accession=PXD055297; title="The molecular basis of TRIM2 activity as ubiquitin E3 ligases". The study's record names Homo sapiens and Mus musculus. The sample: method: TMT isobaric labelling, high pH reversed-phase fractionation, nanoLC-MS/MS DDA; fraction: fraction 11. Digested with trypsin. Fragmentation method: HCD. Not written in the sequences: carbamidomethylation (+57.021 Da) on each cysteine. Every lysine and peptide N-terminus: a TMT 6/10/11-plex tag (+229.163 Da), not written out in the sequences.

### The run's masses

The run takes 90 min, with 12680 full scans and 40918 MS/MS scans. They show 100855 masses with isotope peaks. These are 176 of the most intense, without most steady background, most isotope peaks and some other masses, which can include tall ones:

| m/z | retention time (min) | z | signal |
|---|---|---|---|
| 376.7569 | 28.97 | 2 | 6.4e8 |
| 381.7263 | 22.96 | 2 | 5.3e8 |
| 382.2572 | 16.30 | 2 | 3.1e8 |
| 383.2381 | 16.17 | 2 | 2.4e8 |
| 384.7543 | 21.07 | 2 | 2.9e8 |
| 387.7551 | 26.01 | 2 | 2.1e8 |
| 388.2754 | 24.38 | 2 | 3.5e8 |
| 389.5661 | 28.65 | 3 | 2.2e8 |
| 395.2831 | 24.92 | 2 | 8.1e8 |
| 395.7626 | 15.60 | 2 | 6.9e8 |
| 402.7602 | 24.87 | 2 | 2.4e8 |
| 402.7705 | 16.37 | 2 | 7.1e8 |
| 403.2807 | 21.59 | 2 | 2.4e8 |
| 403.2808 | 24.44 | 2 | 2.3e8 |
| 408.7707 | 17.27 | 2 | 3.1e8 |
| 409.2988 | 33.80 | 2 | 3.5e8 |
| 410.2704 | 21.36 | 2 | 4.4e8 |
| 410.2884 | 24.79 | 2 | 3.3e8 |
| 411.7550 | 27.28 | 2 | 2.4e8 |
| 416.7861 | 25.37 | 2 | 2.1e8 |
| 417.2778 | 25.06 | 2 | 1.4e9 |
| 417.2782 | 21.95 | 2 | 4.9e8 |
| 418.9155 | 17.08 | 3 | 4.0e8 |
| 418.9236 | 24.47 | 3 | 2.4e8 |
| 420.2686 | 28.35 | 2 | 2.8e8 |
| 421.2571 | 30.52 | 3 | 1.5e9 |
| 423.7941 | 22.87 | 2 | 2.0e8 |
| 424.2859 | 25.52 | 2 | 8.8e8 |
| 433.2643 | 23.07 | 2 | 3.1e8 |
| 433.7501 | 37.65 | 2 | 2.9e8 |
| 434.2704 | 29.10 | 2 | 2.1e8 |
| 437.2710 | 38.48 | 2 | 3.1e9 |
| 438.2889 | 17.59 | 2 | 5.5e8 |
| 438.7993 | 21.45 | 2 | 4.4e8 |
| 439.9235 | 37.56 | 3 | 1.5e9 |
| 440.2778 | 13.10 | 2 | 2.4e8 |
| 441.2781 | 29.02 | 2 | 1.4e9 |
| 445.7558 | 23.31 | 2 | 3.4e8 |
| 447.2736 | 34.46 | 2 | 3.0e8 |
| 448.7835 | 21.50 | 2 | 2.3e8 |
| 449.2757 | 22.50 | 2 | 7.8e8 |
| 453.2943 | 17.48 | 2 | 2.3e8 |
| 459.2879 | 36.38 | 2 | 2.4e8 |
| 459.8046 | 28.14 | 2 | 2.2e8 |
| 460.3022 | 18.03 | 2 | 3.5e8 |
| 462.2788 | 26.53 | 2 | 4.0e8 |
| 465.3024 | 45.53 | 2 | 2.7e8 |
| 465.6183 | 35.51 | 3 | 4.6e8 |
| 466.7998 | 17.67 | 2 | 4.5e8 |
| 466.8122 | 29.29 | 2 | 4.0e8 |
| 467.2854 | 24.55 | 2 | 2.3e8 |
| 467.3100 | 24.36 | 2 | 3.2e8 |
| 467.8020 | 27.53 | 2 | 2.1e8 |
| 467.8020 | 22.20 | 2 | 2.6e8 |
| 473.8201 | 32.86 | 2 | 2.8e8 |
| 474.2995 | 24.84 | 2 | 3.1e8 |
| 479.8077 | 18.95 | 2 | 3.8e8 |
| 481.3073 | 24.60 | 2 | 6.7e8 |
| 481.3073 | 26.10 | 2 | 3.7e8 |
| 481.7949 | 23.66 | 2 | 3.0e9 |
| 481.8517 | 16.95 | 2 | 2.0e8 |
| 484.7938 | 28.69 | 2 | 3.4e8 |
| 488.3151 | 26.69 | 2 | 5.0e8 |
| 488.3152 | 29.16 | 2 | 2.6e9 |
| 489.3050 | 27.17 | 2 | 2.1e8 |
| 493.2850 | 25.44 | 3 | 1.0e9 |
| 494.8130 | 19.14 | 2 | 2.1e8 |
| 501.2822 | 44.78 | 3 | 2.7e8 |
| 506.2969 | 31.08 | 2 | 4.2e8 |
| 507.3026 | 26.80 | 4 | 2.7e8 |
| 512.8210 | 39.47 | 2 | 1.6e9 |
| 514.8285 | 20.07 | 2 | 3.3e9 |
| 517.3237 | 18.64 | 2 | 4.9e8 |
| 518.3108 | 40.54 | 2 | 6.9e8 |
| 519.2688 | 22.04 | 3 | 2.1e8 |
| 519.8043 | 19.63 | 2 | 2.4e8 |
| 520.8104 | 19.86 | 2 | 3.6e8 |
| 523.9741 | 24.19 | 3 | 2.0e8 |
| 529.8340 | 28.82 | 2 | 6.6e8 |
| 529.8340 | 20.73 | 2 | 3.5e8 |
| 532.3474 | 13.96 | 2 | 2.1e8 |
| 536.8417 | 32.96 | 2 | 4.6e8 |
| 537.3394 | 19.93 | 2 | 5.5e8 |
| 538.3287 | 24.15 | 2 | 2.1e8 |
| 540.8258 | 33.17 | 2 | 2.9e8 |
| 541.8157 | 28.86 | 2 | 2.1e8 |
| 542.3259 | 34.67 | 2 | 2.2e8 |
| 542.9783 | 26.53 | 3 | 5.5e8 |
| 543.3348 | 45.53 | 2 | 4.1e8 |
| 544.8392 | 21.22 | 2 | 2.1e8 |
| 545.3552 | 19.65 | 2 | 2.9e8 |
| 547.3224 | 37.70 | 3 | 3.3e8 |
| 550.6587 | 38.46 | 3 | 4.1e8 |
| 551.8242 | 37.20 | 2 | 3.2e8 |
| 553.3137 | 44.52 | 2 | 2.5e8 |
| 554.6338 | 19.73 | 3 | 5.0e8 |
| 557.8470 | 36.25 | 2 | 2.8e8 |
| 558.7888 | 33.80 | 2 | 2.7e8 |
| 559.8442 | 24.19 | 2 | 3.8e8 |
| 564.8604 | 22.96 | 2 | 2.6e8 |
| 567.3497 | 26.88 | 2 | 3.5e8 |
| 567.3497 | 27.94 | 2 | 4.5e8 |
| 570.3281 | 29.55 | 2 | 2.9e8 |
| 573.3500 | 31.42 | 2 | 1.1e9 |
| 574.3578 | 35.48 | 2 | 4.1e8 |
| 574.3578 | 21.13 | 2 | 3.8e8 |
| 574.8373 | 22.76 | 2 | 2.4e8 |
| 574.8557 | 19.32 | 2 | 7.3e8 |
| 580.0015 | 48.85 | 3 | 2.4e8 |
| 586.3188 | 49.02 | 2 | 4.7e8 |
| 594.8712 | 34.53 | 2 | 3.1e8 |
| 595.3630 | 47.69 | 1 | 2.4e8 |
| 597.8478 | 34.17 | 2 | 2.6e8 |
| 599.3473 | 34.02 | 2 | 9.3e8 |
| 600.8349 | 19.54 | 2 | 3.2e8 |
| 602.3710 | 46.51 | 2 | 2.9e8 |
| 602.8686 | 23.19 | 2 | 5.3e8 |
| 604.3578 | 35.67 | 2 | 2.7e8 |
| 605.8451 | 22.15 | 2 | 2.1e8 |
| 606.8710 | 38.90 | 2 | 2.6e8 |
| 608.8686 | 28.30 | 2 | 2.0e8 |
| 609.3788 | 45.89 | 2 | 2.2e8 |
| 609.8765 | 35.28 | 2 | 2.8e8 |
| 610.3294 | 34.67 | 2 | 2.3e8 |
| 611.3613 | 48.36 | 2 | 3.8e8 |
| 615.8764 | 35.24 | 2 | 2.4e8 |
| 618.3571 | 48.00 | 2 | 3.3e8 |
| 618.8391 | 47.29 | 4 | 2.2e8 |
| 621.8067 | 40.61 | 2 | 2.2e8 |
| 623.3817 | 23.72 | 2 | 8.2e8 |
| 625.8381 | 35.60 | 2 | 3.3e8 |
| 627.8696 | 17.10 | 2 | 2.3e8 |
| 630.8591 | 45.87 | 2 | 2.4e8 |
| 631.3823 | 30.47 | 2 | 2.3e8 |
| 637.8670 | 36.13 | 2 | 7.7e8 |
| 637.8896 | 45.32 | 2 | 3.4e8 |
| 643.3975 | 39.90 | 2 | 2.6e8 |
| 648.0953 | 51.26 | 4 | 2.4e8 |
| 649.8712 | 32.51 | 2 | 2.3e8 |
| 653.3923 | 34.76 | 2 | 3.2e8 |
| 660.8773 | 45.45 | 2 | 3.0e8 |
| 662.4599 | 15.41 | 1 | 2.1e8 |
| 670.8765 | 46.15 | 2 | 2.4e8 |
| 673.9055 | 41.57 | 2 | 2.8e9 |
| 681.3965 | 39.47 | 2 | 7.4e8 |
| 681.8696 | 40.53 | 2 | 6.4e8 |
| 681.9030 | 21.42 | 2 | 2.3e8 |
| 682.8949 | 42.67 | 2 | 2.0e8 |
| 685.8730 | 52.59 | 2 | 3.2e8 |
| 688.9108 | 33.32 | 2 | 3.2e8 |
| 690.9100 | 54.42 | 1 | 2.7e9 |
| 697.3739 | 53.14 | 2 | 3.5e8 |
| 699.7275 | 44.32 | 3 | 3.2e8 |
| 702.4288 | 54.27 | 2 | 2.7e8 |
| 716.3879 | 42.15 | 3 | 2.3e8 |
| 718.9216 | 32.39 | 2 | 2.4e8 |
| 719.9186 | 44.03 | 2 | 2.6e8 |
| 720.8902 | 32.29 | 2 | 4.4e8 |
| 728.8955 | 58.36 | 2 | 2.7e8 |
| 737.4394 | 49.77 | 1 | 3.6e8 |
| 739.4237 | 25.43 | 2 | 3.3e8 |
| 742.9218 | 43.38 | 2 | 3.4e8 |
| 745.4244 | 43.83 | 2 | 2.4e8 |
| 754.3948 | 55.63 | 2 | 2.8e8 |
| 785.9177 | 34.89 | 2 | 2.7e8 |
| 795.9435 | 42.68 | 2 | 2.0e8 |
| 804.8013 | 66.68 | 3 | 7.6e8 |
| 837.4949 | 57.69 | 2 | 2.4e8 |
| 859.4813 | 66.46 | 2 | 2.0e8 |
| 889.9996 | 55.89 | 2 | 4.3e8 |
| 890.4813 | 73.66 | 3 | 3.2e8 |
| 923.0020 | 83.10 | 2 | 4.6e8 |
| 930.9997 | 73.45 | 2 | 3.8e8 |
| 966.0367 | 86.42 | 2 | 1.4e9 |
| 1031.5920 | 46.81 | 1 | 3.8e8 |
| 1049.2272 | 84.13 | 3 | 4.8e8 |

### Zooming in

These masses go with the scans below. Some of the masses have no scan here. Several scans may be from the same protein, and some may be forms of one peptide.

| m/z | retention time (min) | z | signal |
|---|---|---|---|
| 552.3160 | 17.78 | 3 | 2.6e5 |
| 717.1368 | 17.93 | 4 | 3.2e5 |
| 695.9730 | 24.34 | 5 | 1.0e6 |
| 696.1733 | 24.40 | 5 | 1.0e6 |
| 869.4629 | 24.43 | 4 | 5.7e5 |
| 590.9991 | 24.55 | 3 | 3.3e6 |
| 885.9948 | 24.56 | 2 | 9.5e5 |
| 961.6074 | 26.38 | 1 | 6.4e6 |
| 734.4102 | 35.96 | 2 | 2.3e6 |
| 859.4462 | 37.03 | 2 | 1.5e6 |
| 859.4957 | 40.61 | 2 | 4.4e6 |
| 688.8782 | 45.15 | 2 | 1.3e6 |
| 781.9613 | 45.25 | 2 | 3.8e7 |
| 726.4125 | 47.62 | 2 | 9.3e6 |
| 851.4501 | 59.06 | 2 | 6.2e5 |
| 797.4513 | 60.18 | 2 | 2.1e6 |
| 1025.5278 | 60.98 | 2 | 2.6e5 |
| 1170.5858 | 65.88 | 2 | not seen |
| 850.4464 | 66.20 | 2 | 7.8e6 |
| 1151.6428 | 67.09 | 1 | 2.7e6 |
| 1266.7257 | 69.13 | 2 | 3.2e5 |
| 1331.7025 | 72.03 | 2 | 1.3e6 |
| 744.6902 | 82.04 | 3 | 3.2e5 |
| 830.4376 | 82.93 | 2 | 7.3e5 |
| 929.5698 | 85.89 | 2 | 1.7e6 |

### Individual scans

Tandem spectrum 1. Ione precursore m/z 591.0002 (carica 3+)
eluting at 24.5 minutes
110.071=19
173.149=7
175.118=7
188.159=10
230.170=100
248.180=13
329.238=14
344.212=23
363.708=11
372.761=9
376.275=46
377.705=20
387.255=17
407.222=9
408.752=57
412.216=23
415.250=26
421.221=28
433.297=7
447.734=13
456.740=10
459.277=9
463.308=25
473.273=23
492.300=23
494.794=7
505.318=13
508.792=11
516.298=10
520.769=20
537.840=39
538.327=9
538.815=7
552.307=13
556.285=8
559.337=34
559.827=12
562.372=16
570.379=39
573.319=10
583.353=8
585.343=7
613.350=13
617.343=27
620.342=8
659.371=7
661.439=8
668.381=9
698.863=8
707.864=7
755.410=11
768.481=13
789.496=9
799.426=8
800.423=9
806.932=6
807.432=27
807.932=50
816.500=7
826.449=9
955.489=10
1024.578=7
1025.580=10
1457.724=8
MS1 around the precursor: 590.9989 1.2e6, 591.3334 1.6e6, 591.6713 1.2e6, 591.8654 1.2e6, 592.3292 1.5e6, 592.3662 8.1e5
Sequence: KNDEASYEK (prob. 0.99)
Identified fragments: cleaved tag (230.170); b3 2+ (408.752); y1 (376.275); b4 2+ (473.273); y2 (505.318); b6 2+ (552.307); y4 (755.410); b5 2+ (508.792); y6 (955.489); y5 (826.449); y3 (668.381); b3 (816.500)

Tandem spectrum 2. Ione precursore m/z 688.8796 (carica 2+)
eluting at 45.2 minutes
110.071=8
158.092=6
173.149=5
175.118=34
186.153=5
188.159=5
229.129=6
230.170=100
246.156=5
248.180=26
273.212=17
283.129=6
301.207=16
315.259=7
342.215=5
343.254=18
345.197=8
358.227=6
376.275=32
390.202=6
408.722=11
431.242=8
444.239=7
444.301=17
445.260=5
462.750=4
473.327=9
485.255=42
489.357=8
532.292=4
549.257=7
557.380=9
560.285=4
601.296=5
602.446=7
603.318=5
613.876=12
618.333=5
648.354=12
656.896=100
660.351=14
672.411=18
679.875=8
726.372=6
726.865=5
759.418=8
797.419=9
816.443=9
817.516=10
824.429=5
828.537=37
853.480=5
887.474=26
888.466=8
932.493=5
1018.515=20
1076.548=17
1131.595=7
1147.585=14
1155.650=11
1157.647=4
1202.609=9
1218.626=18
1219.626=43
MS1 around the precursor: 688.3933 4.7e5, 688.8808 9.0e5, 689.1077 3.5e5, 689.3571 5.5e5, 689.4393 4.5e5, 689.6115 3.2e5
Sequence: AGSGTGVGAMLAR (prob. 0.99)
Identified fragments: cleaved tag (230.170); y1 (175.118); b9 (887.474); b10 (1018.515); y12 (1076.548); a1 (273.212); b1 (301.207); b6 (660.351); b8 (816.443); b7 (759.418); precursor-H2O 2+ (679.875); b11 (1131.595); y1-NH3 (158.092); y2-NH3 (229.129); b2 (358.227); y6 (618.333); y3-NH3 (342.215); b3 (445.260); y10 (932.493); y2 (246.156)

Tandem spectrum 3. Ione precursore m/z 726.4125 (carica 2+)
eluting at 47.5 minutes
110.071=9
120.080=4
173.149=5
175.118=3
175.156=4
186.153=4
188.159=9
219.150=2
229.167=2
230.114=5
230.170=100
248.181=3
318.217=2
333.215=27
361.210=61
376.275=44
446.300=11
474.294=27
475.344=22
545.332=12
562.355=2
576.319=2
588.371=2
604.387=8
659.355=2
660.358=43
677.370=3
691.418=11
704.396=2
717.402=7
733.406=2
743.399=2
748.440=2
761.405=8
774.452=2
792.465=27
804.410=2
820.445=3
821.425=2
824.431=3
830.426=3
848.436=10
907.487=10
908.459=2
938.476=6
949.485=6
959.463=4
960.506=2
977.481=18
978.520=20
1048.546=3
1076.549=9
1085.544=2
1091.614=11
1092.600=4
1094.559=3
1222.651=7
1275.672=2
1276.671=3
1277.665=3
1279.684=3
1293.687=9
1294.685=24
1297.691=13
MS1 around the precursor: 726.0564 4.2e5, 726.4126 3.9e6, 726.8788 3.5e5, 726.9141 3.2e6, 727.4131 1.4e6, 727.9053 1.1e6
Sequence: MIADTSEVK (prob. 0.99)
Identified fragments: cleaved tag (230.170); b1 (361.210); y1 (376.275); b4 (660.358); a1 (333.215); y5 (792.465); b2 (474.294); y2 (475.344); b7 (977.481); b3 (545.332); y8 (1091.614); a2 (446.300); y4 (691.418); y6 (907.487); b6 (848.436); b8 (1076.549); b5 (761.405); y3 (604.387); precursor-H2O 2+ (717.402); a7 (949.485); b7-H2O (959.463); b6-H2O (830.426); a6 (820.445); a5 (733.406); y5-H2O (774.452); b5-H2O (743.399)

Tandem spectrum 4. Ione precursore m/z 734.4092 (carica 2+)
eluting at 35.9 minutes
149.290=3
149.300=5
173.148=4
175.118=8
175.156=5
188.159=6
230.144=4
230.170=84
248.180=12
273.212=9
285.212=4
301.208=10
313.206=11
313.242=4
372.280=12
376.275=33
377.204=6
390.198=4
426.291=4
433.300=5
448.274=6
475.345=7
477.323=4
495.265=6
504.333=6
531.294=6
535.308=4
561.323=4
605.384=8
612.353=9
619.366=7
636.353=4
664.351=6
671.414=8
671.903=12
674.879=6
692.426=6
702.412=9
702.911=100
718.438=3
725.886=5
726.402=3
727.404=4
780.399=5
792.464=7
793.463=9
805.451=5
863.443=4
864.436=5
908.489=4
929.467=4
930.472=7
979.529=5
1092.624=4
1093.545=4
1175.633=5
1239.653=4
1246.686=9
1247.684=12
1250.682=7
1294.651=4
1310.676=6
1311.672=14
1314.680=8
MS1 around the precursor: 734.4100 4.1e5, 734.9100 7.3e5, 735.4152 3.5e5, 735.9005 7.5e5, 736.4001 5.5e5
Relative to scan 3, the neutral mass is about 15.99 Da heavier. Shared peaks include scan 3's y1, y2 and y5. Shifted by that mass: scan 3's b1 to 377.204, b3 to 561.323, b6 to 864.436.
Sequence: M[+15.9949]IADTSEVK (prob. 0.90)
Identified fragments: cleaved tag (230.170); y1 (376.275); precursor-CH4SO 2+ (702.412); b4-CH4SO (612.353); y2 (475.345); y5 (792.464); b1 (377.204); precursor-NH3 2+ (725.886); b6 (864.436); b2-CH4SO (426.291); b3 (561.323)

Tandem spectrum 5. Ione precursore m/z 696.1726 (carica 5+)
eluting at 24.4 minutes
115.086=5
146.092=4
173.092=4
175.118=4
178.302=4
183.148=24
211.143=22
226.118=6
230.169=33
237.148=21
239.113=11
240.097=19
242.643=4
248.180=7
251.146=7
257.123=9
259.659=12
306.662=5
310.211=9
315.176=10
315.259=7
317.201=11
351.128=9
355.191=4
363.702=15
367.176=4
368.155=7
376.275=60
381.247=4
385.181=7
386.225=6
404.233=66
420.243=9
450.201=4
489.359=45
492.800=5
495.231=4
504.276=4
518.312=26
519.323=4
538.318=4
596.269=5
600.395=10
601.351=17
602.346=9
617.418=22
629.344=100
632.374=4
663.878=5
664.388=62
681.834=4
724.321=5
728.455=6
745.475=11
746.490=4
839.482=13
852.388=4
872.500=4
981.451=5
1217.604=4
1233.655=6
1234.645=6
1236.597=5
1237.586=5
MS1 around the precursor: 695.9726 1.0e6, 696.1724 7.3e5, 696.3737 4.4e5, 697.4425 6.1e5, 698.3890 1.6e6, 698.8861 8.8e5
Sequence: SSPQPLVATPSQHHHQQQQQQQQQIK selected as M+2 (prob. 0.60)
Identified fragments: b4 (629.344); b2 (404.233); y1 (376.275); y2 (489.359); cleaved tag (230.169); int PL-CO (183.148); int PL (211.143); y3 (617.418); a4 (601.351); b6 (839.482); y4 (745.475); b1 (317.201); y3-NH3 (600.395); int QQ (257.123); int PLV (310.211); int QQQ (385.181); y4-NH3 (728.455); int PQ (226.118); b2-H2O (386.225); int PSQHHH (724.321); int PLVA (381.247); int AT (173.092)

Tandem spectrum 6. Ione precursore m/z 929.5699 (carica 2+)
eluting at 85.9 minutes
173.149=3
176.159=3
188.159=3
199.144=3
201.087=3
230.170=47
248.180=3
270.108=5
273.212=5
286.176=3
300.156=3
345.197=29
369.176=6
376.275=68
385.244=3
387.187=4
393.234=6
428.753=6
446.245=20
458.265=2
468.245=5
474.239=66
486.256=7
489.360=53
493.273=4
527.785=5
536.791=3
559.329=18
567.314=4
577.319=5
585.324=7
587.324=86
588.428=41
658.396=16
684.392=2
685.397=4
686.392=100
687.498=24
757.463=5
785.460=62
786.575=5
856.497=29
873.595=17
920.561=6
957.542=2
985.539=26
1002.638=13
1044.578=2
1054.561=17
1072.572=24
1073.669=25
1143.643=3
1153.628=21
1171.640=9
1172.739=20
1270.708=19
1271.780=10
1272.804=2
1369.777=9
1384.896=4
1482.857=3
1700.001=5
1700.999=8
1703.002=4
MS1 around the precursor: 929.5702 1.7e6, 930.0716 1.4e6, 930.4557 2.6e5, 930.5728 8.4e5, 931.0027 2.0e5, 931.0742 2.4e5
Sequence: DEIVVAESVVVIK (prob. 0.50) / DELVVAESVVVIK (prob. 0.50)
Mass alone cannot separate the I and L versions.
Identified fragments for the leading candidate: b4 (686.392); b3 (587.324); y1 (376.275); b2 (474.239); b5 (785.460); y2 (489.360); cleaved tag (230.170); y3 (588.428); b1 (345.197); b6 (856.497); b7 (985.539); y8 (1073.669); b8 (1072.572); y4 (687.498); b9-H2O (1153.628); y9 (1172.739); a2 (446.245); b10 (1270.708); a3 (559.329); y6 (873.595); b8-H2O (1054.561); a4 (658.396); y7 (1002.638); b11 (1369.777); b9 (1171.640); precursor-H2O 2+ (920.561); a5 (757.463); int VAES (387.187); y11 (1384.896); a9 (1143.643); b12 (1482.857); int SVV (286.176); int VAE (300.156); int SVVV (385.244); int AE (201.087); int VV (199.144); a7 (957.542); a8 (1044.578)

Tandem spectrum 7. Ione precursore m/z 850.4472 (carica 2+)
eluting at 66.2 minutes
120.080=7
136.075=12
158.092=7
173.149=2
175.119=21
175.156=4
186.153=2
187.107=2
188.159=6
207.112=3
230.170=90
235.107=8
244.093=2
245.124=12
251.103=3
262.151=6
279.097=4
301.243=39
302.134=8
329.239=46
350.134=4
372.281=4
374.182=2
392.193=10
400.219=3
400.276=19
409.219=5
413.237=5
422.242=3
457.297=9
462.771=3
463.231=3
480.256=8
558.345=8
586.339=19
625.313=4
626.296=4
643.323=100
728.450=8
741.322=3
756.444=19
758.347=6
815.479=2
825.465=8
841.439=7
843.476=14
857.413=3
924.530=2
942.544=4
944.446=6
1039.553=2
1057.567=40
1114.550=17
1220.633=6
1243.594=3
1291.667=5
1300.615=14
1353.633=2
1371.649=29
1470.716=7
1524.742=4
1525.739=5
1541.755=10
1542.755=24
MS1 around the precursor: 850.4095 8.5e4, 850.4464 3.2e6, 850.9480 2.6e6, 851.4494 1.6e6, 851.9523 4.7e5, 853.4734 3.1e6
Sequence: VAGEGLSVDYAFSR (prob. 0.99)
Identified fragments: y5 (643.323); cleaved tag (230.170); b1 (329.239); b9 (1057.567); a1 (301.243); y13 (1371.649); y1 (175.119); b6 (756.444); b4 (586.339); b2 (400.276); y10 (1114.550); y12 (1300.615); b7 (843.476); y2-NH3 (245.124); immonium Y (136.075); y3-NH3 (392.193); b3 (457.297); a4 (558.345); a6 (728.450); int YA (235.107); int SVD (302.134); y4 (480.256); b7-H2O (825.465); y1-NH3 (158.092); precursor-H2O 2+ (841.439); immonium F (120.080); b10 (1220.633); y8 (944.446); y6 (758.347); y2 (262.151); b11 (1291.667); y3 (409.219); a2 (372.281); y5-NH3 (626.296); y5-H2O (625.313); int DYA (350.134); b8 (942.544); int DY (279.097); int YA-CO (207.112); y6-NH3 (741.322); y11 (1243.594); y7 (857.413); y4-NH3 (463.231); int DY-CO (251.103); b9-H2O (1039.553); b8-H2O (924.530); int SV (187.107); y13-H2O (1353.633); a7 (815.479); int GEG (244.093)

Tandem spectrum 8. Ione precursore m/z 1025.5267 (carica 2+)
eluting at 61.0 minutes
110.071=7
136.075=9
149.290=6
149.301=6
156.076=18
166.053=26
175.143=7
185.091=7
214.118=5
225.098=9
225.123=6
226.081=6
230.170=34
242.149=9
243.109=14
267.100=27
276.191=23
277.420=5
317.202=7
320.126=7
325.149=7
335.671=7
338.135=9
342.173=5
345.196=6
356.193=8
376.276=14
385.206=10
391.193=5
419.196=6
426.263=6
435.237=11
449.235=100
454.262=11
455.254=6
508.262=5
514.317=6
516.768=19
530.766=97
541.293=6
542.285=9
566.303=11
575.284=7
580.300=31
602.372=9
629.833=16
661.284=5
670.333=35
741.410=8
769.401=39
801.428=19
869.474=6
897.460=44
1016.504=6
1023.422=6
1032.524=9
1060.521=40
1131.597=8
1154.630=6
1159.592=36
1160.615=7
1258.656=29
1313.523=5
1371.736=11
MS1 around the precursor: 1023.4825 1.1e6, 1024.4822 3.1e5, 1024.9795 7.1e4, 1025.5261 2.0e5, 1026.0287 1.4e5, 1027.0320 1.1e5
Sequence: SHSEVQYVVLQNVATM[+15.9949] (prob. 0.99)
Identified fragments: b6 (897.460); b7 (1060.521); b5 (769.401); b8 (1159.592); b4 (670.333); cleaved tag (230.170); b8 2+ (580.300); b9 (1258.656); y2 (267.100); y1 (166.053); b9 2+ (629.833); int QN (243.109); b2 (454.262); b10 (1371.736); int HS (225.098); int LQ (242.149); y3 (338.135); immonium Y (136.075); a7 (1032.524); int LQN (356.193); a5 (741.410); a8 (1131.597); b1 (317.202); y3-H2O (320.126); immonium H (110.071); y4-H2O (419.196); a2 (426.263); b3 (541.293); int VQY (391.193); int QNV (342.173); int NV (214.118)

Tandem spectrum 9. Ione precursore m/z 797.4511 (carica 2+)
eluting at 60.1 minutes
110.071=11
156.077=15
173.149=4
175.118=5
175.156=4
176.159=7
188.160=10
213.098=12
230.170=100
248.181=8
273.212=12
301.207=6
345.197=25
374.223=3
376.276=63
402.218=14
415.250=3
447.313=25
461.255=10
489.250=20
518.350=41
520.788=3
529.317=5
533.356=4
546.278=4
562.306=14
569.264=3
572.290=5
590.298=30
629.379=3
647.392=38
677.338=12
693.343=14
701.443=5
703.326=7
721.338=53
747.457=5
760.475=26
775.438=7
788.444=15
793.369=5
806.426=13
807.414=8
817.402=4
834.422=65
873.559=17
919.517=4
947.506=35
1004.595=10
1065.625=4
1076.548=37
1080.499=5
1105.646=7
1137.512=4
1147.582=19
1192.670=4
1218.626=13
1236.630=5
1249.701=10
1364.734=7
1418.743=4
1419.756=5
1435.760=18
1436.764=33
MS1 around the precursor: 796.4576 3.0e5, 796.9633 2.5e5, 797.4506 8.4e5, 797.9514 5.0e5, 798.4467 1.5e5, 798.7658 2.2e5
Sequence: DGSTMLIEAAK (prob. 0.99)
Identified fragments: cleaved tag (230.170); b6 (834.422); y1 (376.276); b5 (721.338); y3 (518.350); y4 (647.392); b8 (1076.548); b7 (947.506); b4 (590.298); y5 (760.475); b1 (345.197); y2 (447.313); b3 (489.250); b9 (1147.582); y6 (873.559); precursor-H2O 2+ (788.444); a4 (562.306); a5 (693.343); b2 (402.218); b10 (1218.626); a6 (806.426); a3 (461.255); y10 (1249.701); y7 (1004.595); y8 (1105.646); b5-H2O (703.326); b4-H2O (572.290); y9 (1192.670); a7 (919.517); y4-H2O (629.379); a2 (374.223)

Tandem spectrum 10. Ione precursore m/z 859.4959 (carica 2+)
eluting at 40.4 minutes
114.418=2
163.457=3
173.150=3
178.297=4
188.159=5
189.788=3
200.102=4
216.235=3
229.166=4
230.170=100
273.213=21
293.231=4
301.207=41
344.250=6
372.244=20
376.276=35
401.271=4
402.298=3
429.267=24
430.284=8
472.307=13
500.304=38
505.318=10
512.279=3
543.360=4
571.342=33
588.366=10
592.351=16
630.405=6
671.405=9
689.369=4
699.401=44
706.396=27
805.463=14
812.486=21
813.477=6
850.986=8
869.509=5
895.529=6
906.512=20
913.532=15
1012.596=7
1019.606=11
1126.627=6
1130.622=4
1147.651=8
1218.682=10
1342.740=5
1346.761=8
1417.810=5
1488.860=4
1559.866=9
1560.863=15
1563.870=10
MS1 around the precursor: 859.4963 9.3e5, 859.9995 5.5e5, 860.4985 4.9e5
Sequence: AAGAAQLTVNSEK (prob. 0.99)
Identified fragments: cleaved tag (230.170); b6 (699.401); b1 (301.207); b4 (500.304); y1 (376.276); b5 (571.342); y4 (706.396); b3 (429.267); b7 (812.486); a1 (273.213); b2 (372.244); y6 (906.512); y3 (592.351); b8 (913.532); y5 (805.463); a4 (472.307); y7 (1019.606); y2 (505.318); y9 (1218.682); a6 (671.405); precursor-NH3 2+ (850.986); y8 (1147.651); y11 (1346.761); b9 (1012.596); b8-H2O (895.529); a2 (344.250); int AQ (200.102); y8-NH3 (1130.622); a3 (401.271); y4-NH3 (689.369)

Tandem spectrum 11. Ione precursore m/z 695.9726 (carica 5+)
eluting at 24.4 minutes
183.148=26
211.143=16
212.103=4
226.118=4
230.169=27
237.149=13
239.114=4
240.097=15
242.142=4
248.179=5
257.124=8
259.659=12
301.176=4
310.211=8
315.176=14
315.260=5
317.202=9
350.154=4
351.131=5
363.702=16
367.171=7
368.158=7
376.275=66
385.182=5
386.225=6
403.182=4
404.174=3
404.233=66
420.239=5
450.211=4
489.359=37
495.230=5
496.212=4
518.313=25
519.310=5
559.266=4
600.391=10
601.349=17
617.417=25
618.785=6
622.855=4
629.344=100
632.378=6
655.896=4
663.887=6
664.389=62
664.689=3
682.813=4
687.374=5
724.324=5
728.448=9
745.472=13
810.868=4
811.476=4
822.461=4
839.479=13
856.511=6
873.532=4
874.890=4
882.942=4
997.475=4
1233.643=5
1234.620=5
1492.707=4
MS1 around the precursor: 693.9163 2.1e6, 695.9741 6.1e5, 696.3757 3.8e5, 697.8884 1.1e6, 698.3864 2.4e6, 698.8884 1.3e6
Sequence: SSPQPLVATPSQHHHQQQQQQQQQIK selected as M+1 (prob. 0.85)
Identified fragments: b4 (629.344); y1 (376.275); b2 (404.233); y2 (489.359); cleaved tag (230.169); int PL-CO (183.148); y3 (617.417); a4 (601.349); int PL (211.143); y4 (745.472); b6 (839.479); y3-NH3 (600.391); y4-NH3 (728.448); b1 (317.202); int PLV (310.211); int QQ (257.124); b2-H2O (386.225); y5-NH3 (856.511); int QQQ (385.182); int PSQHHH (724.324); b6-NH3 (822.461); y5 (873.532); int PSQH (450.211); int QHH (403.182); int PQ (226.118)

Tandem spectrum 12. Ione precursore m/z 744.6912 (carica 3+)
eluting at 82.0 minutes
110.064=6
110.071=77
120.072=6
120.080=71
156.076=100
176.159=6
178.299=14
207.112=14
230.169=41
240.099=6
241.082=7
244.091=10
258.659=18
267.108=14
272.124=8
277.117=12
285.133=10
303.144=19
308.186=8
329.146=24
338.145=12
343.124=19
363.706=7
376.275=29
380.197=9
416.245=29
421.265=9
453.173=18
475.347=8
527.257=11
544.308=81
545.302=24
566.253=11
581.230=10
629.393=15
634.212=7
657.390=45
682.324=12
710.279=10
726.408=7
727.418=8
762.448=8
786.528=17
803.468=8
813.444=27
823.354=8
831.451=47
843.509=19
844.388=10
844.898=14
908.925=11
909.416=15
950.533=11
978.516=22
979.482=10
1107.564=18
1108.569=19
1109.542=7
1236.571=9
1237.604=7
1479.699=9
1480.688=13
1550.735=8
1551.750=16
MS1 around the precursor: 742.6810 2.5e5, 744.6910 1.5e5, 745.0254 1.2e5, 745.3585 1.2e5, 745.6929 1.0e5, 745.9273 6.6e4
Sequence: WQISSFEEQDAHELFH (prob. 0.99)
Identified fragments: y1 (156.076); b2 (544.308); immonium H (110.071); immonium F (120.080); b5 (831.451); b3 (657.390); cleaved tag (230.169); b1 (416.245); b5-H2O (813.444); b6 (978.516); b7 isotope (1108.569); y2 (303.144); int DAHE (453.173); b7 (1107.564); a3 (629.393); y14 2+ (844.898); int HE (267.108); int AHE (338.145); int FE (277.117); y5 (682.324); y4-H2O (527.257); a6 (950.533); b13 2+ (908.925); b12 2+ (844.388); int QD (244.091); y2-H2O (285.133); b10 (1479.699); b11 (1550.735); b4-H2O (726.408)

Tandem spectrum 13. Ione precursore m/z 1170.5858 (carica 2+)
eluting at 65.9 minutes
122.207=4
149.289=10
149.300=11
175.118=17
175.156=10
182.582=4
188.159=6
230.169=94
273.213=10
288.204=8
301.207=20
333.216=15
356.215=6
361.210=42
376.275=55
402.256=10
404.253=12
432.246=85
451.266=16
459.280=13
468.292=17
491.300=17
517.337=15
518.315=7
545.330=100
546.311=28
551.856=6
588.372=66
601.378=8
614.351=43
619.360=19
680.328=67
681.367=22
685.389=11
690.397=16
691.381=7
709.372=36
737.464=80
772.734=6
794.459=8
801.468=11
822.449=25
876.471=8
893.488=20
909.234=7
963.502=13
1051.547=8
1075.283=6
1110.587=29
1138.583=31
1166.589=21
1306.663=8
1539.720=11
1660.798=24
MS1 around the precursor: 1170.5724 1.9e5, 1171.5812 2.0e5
Sequence: unidentified

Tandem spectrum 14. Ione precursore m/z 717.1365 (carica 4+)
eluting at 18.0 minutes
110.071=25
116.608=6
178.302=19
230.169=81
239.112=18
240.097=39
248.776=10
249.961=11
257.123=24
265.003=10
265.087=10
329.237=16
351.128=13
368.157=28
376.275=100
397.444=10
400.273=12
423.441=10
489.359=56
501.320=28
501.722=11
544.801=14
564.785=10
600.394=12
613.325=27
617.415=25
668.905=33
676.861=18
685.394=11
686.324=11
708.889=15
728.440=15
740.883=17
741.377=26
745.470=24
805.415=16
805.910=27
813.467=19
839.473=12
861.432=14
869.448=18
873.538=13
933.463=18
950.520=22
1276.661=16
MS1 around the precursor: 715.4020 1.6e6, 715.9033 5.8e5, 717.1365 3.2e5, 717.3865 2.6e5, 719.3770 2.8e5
Sequence: VATPSQHHHQQQQQQQQQIK (prob. 0.99)
Identified fragments: y1 (376.275); cleaved tag (230.169); y2 (489.359); b3 (501.320); immonium H (110.071); y3 (617.415); y4 (745.470); int QQ (257.123); b7 (950.520); b6 (813.467); b10 2+ (676.861); b11 2+ (740.883); b1 (329.237); y4-NH3 (728.440); y5 (873.538); b2 (400.273); y3-NH3 (600.394)

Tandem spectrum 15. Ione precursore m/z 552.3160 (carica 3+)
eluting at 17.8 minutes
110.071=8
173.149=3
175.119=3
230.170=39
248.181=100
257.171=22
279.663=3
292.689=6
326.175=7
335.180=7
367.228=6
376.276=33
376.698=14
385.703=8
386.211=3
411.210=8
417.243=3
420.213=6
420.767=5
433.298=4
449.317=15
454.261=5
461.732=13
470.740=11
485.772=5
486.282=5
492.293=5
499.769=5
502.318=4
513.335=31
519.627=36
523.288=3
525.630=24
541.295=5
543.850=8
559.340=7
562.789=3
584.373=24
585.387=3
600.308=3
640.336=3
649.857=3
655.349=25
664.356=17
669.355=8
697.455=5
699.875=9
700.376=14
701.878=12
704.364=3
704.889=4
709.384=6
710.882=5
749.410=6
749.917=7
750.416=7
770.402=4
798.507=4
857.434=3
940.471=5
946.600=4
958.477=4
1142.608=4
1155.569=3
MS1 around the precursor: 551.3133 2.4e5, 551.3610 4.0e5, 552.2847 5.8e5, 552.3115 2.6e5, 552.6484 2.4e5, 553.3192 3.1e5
Sequence: HSSQTSTLAHK (prob. 0.99)
Identified fragments: cleaved tag (230.170); y1 (376.276); y2 (513.335); y3 (584.373); y2 2+ (257.171); b5-H2O 2+ (376.698); b7-H2O 2+ (470.740); b5 2+ (385.703); b4 (669.355); immonium H (110.071); b4-H2O 2+ (326.175); b4 2+ (335.180); y3 2+ (292.689); b1 (367.228); b6-H2O 2+ (420.213); b7-H2O (940.471); b3 (541.295); b2 (454.261); y4 (697.455); y5 (798.507); b5 (770.402); b7 (958.477); b9 (1142.608); b3-H2O (523.288); b9-H2O 2+ (562.789); b6 (857.434); b10 2+ (640.336)

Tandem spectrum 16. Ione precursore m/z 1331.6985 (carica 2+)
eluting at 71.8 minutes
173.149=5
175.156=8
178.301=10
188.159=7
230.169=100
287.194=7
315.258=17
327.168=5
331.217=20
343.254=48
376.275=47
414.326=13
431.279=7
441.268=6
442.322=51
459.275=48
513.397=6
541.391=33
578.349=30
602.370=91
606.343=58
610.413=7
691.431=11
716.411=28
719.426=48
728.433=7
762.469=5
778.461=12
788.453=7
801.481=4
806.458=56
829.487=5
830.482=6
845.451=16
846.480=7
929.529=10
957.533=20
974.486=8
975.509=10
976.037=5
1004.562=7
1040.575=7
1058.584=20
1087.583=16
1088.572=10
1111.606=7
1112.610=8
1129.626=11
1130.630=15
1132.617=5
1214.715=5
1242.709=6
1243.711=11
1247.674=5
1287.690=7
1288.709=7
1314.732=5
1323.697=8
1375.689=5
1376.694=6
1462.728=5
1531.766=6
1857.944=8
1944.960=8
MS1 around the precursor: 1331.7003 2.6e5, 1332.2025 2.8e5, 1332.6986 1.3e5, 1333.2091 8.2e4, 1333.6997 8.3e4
Sequence: TQFLSPTQNESLLEENPEK (prob. 0.99)
Identified fragments: cleaved tag (230.169); y3 (602.370); b3 (606.343); b5 (806.458); b2 (459.275); b4 (719.426); y1 (376.275); a3 (578.349); y4 (716.411); b1 (331.217); y5 (845.451); y7 (1087.583); a5 (778.461); a4 (691.431); y6 (974.486); y9 (1287.690); b5-H2O (788.453); a2 (431.279); b7 (1004.562); b2-H2O (441.268); b10 isotope (1376.694); b10 (1375.689); b11 (1462.728); b8 (1132.617)

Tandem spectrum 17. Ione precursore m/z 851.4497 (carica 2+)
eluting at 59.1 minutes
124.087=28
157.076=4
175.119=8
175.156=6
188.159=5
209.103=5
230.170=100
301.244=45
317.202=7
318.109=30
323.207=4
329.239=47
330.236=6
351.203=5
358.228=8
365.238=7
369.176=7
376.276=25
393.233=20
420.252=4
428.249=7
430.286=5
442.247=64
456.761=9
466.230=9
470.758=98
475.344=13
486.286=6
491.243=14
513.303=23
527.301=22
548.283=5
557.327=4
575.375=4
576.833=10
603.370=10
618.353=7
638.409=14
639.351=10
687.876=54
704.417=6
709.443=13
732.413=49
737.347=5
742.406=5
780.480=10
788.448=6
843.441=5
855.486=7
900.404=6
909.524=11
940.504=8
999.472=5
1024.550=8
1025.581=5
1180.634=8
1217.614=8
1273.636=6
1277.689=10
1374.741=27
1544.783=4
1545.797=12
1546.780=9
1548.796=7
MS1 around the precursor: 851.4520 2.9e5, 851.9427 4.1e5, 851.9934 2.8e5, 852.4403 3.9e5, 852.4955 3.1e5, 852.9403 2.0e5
Sequence: QQAANLLQDMGQR (prob. 0.85)
Identified fragments: cleaved tag (230.170); y4 (491.243); b1 (358.228); y1 (175.119); b6 (855.486); a1 (330.236); b2 (486.286); b5 (742.406); b3 (557.327)

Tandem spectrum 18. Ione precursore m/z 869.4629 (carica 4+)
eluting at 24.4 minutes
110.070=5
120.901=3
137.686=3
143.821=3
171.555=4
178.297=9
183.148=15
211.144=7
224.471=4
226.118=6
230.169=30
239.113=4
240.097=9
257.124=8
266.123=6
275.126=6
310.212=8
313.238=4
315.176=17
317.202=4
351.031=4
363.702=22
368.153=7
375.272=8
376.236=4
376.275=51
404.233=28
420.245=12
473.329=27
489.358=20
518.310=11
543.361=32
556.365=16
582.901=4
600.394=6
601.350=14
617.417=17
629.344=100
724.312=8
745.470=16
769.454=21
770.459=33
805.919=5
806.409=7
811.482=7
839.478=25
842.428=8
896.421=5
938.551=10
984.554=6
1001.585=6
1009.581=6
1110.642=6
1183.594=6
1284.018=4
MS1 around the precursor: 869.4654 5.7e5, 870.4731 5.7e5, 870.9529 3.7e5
Compared with scan 14, this peptide measures about 609.31 Da heavier. Shared peaks include scan 14's y1, y2, y3 and y4. Shifted by that mass: scan 14's b1 to 938.551 (b7 here), b2 to 1009.581 (b8 here), b3 to 1110.642 (b9 here).
Sequence: SSPQPLVATPSQHHHQQQQQQQQQIK (prob. 0.90)
Identified fragments: b4 (629.344); y1 (376.275); cleaved tag (230.169); b2 (404.233); b6 (839.478); y2 (489.358); y3 (617.417); y4 (745.470); int PL-CO (183.148); a4 (601.350); b7 (938.551); int PLV (310.212); int QQ (257.124); a6 (811.482); int PL (211.144); y3-NH3 (600.394); y6 (1001.585); int PQ (226.118); int HH (275.126); b9 (1110.642); b8 (1009.581); int QH (266.123); y6-NH3 (984.554); immonium H (110.070); b1 (317.202); a2 (376.236)

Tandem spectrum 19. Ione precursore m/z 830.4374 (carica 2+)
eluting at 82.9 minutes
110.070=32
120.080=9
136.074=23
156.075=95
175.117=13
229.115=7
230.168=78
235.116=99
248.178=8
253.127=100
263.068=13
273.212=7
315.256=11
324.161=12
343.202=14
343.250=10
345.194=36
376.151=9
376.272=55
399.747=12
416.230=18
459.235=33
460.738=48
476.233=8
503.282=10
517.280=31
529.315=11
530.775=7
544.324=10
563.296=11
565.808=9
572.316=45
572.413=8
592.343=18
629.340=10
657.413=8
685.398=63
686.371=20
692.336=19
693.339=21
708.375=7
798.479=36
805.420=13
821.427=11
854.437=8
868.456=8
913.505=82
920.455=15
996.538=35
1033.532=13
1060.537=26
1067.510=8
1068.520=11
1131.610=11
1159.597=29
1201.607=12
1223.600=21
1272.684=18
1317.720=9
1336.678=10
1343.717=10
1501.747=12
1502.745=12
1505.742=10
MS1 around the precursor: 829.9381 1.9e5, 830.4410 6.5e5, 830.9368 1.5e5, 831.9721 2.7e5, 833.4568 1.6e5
Sequence: DNLLLDM[+15.9949]YLAPH (prob. 0.99)
Identified fragments: y2 (253.127); y2-H2O (235.116); y1 (156.075); b6 (913.505); cleaved tag (230.168); b4 (685.398); b3 (572.316); b1 (345.194); b5 (798.479); b7-CH4SO (996.538); b2 (459.235); immonium H (110.070); b8-CH4SO (1159.597); b7 (1060.537); immonium Y (136.074); b8 (1223.600); b9-CH4SO (1272.684); int DM[+15.9949] (263.068); y10 (1201.607); y3 (324.161); precursor-H2O 2+ (821.427); b9 (1336.678); a3 (544.324); b10-CH4SO (1343.717); int LDM[+15.9949] (376.151); int LD (229.115)

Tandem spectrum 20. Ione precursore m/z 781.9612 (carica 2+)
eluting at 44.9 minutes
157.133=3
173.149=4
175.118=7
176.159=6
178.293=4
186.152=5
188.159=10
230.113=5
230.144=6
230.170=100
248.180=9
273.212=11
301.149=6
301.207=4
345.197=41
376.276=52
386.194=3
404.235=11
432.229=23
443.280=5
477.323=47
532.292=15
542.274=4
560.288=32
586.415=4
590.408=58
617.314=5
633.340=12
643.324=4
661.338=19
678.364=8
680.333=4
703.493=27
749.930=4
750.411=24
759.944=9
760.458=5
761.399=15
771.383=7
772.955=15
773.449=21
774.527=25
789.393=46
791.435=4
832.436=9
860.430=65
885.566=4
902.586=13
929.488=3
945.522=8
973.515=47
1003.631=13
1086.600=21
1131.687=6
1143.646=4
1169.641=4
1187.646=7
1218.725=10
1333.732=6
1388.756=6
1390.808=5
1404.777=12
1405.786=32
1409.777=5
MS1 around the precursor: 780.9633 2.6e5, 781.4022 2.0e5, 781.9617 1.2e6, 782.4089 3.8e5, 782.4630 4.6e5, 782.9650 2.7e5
Sequence: DSQTQAILTK (prob. 0.99)
Identified fragments: cleaved tag (230.170); b6 (860.430); y3 (590.408); y1 (376.276); b7 (973.515); y2 (477.323); b5 (789.393); b1 (345.197); b3 (560.288); y4 (703.493); y5 (774.527); b2 (432.229); b8 (1086.600); precursor-NH3 2+ (773.449); b4 (661.338); a3 (532.292); precursor-H2O 2+ (772.955); a5 (761.399); y6 (902.586); y7 (1003.631); a4 (633.340); a2 (404.235); y9 (1218.725); a6 (832.436); a7 (945.522); b5-H2O (771.383); b9 (1187.646); y8 (1131.687); int TQA (301.149); y6-NH3 2+ (443.280); int QT (230.113); b4-H2O (643.324); y6-NH3 (885.566); b3-H2O (542.274); b9-H2O (1169.641)

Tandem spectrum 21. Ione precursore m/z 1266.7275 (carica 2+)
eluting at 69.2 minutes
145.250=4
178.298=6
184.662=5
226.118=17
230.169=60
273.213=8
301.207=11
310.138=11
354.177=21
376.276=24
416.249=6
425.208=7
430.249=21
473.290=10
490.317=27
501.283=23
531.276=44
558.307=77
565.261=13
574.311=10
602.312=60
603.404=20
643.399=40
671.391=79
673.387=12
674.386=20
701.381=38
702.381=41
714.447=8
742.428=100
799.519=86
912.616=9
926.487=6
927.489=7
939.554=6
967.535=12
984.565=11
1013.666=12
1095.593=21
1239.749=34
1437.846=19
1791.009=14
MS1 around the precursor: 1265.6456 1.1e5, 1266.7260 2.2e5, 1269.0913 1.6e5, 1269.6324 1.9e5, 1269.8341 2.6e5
Sequence: AEAGIAPQQPTPETLPVINK (prob. 0.99)
Identified fragments: b6 (742.428); y5 (799.519); b5 (671.391); b4 (558.307); cleaved tag (230.169); a5 (643.399); y9 (1239.749); y2 (490.317); y1 (376.276); b3 (501.283); b2 (430.249); int PQQ (354.177); b9 (1095.593); y3 (603.404); y11 (1437.846); int PQ (226.118); y14 (1791.009); y7 (1013.666); b8 (967.535); b1 (301.207); a3 (473.290); y6 (912.616); a1 (273.213)

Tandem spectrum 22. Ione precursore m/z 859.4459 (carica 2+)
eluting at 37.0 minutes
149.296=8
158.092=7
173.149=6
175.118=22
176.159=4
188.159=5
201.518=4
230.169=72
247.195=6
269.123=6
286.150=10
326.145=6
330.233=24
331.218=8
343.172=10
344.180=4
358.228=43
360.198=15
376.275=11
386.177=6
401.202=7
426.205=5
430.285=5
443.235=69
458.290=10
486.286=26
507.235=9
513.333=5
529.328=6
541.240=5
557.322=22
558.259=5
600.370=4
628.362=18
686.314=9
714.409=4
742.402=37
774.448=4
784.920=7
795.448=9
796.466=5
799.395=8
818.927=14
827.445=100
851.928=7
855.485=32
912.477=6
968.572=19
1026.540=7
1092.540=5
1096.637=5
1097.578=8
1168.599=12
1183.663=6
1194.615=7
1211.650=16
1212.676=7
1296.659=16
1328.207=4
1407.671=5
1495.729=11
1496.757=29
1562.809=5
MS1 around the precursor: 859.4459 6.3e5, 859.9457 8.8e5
Relative to scan 17, this peptide measures about 15.99 Da heavier. Shared peaks include that scan's b1, b2, b3, b5, b6 and y1. Moved by the same mass: that scan's y4 to 507.235.
Sequence: QQAANLLQDM[+15.9949]GQR (prob. 0.95)
Identified fragments: precursor-CH4SO 2+ (827.445); cleaved tag (230.169); y4-CH4SO (443.235); b1 (358.228); b5 (742.402); b6 (855.485); b2 (486.286); a1 (330.233); b3 (557.322); y1 (175.118); b7 (968.572); b4 (628.362); b9 (1211.650); y12-CH4SO (1296.659); y3 (360.198); y11-CH4SO (1168.599); y3-NH3 (343.172); y2-NH3 (286.150); a2 (458.290); y4 (507.235); b9-NH3 (1194.615); y1-NH3 (158.092); a3 (529.328); a9 (1183.663); y5-CH4SO (558.259); b8 (1096.637); a5 (714.409); a4 (600.370)

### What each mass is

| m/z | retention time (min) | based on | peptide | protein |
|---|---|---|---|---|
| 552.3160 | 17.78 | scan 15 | HSSQTSTLAHK | Ccnt1 |
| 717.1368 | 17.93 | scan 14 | VATPSQHHHQQQQQQQQQIK | Cxxc1 |
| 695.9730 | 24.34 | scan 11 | SSPQPLVATPSQHHHQQQQQQQQQIK selected as M+1 | Cxxc1 |
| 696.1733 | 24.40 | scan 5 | SSPQPLVATPSQHHHQQQQQQQQQIK selected as M+2 (uncertain) | Cxxc1, if the peptide is right |
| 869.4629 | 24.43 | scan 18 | SSPQPLVATPSQHHHQQQQQQQQQIK | Cxxc1 |
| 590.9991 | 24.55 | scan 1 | KNDEASYEK | Epc2 (or a close relative) |
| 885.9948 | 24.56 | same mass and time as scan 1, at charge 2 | KNDEASYEK | Epc2 (or a close relative) |
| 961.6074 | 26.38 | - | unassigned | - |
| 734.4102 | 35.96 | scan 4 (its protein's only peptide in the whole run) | M[+15.9949]IADTSEVK | Mab21l2 (rests on one peptide) |
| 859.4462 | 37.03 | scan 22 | QQAANLLQDM[+15.9949]GQR | Ccnt1 (or a close relative) |
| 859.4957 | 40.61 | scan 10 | AAGAAQLTVNSEK | Ap3b2 |
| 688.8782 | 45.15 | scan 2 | AGSGTGVGAMLAR | Cxxc1 |
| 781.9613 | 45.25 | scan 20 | DSQTQAILTK | Gps1 |
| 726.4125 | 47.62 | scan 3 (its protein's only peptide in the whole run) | MIADTSEVK | Mab21l2 (rests on one peptide) |
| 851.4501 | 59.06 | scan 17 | QQAANLLQDMGQR | Ccnt1 (or a close relative) |
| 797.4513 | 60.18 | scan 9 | DGSTMLIEAAK | Ankrd17 (or a close relative) |
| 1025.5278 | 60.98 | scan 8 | SHSEVQYVVLQNVATM[+15.9949] | Ap3b2 |
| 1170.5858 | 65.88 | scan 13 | unassigned | - |
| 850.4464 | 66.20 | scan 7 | VAGEGLSVDYAFSR | Ap3b2 |
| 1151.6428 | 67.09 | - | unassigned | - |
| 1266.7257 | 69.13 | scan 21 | AEAGIAPQQPTPETLPVINK | Epc2 |
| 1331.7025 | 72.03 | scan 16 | TQFLSPTQNESLLEENPEK | Ap3b2 |
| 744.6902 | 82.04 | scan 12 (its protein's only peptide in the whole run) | WQISSFEEQDAHELFH | Usp30 (rests on one peptide) |
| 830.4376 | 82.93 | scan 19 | DNLLLDM[+15.9949]YLAPH | Gps1 |
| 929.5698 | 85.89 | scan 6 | DEIVVAESVVVIK (I or L uncertain) | Ap3b2 (or a close relative) |

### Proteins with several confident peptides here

- Scans 1 and 21: 2 peptides of Enhancer of polycomb homolog 2 (Epc2, Q8C0I4). These scans cover residues 225-233 and 343-362 of its 808 residues. 1 of the peptides could also come from a close relative.
- Scans 2, 11, 14 and 18: 3 peptides of CXXC-type zinc finger protein 1 (Cxxc1, Q9CWW7). These scans cover residues 122-134 and 142-167 of its 660 residues. Scan 5 may belong here too.
- Scans 6, 7, 8, 10 and 16: 5 peptides of AP-3 complex subunit beta-2 (Ap3b2, Q9JME5). These scans cover residues 249-267, 350-365, 459-471, 866-879 and 1053-1065 of its 1082 residues. 1 of the peptides could also come from a close relative.
- Scans 15, 17 and 22: 2 peptides of Cyclin-T1 (Ccnt1, Q9QWV9). These scans cover residues 39-51 and 546-556 of its 724 residues. 1 of the peptides could also come from a close relative.
- Scans 19 and 20: 2 peptides of COP9 signalosome complex subunit 1 (Gps1, Q99LD4). These scans cover residues 219-228 and 330-341 of its 471 residues.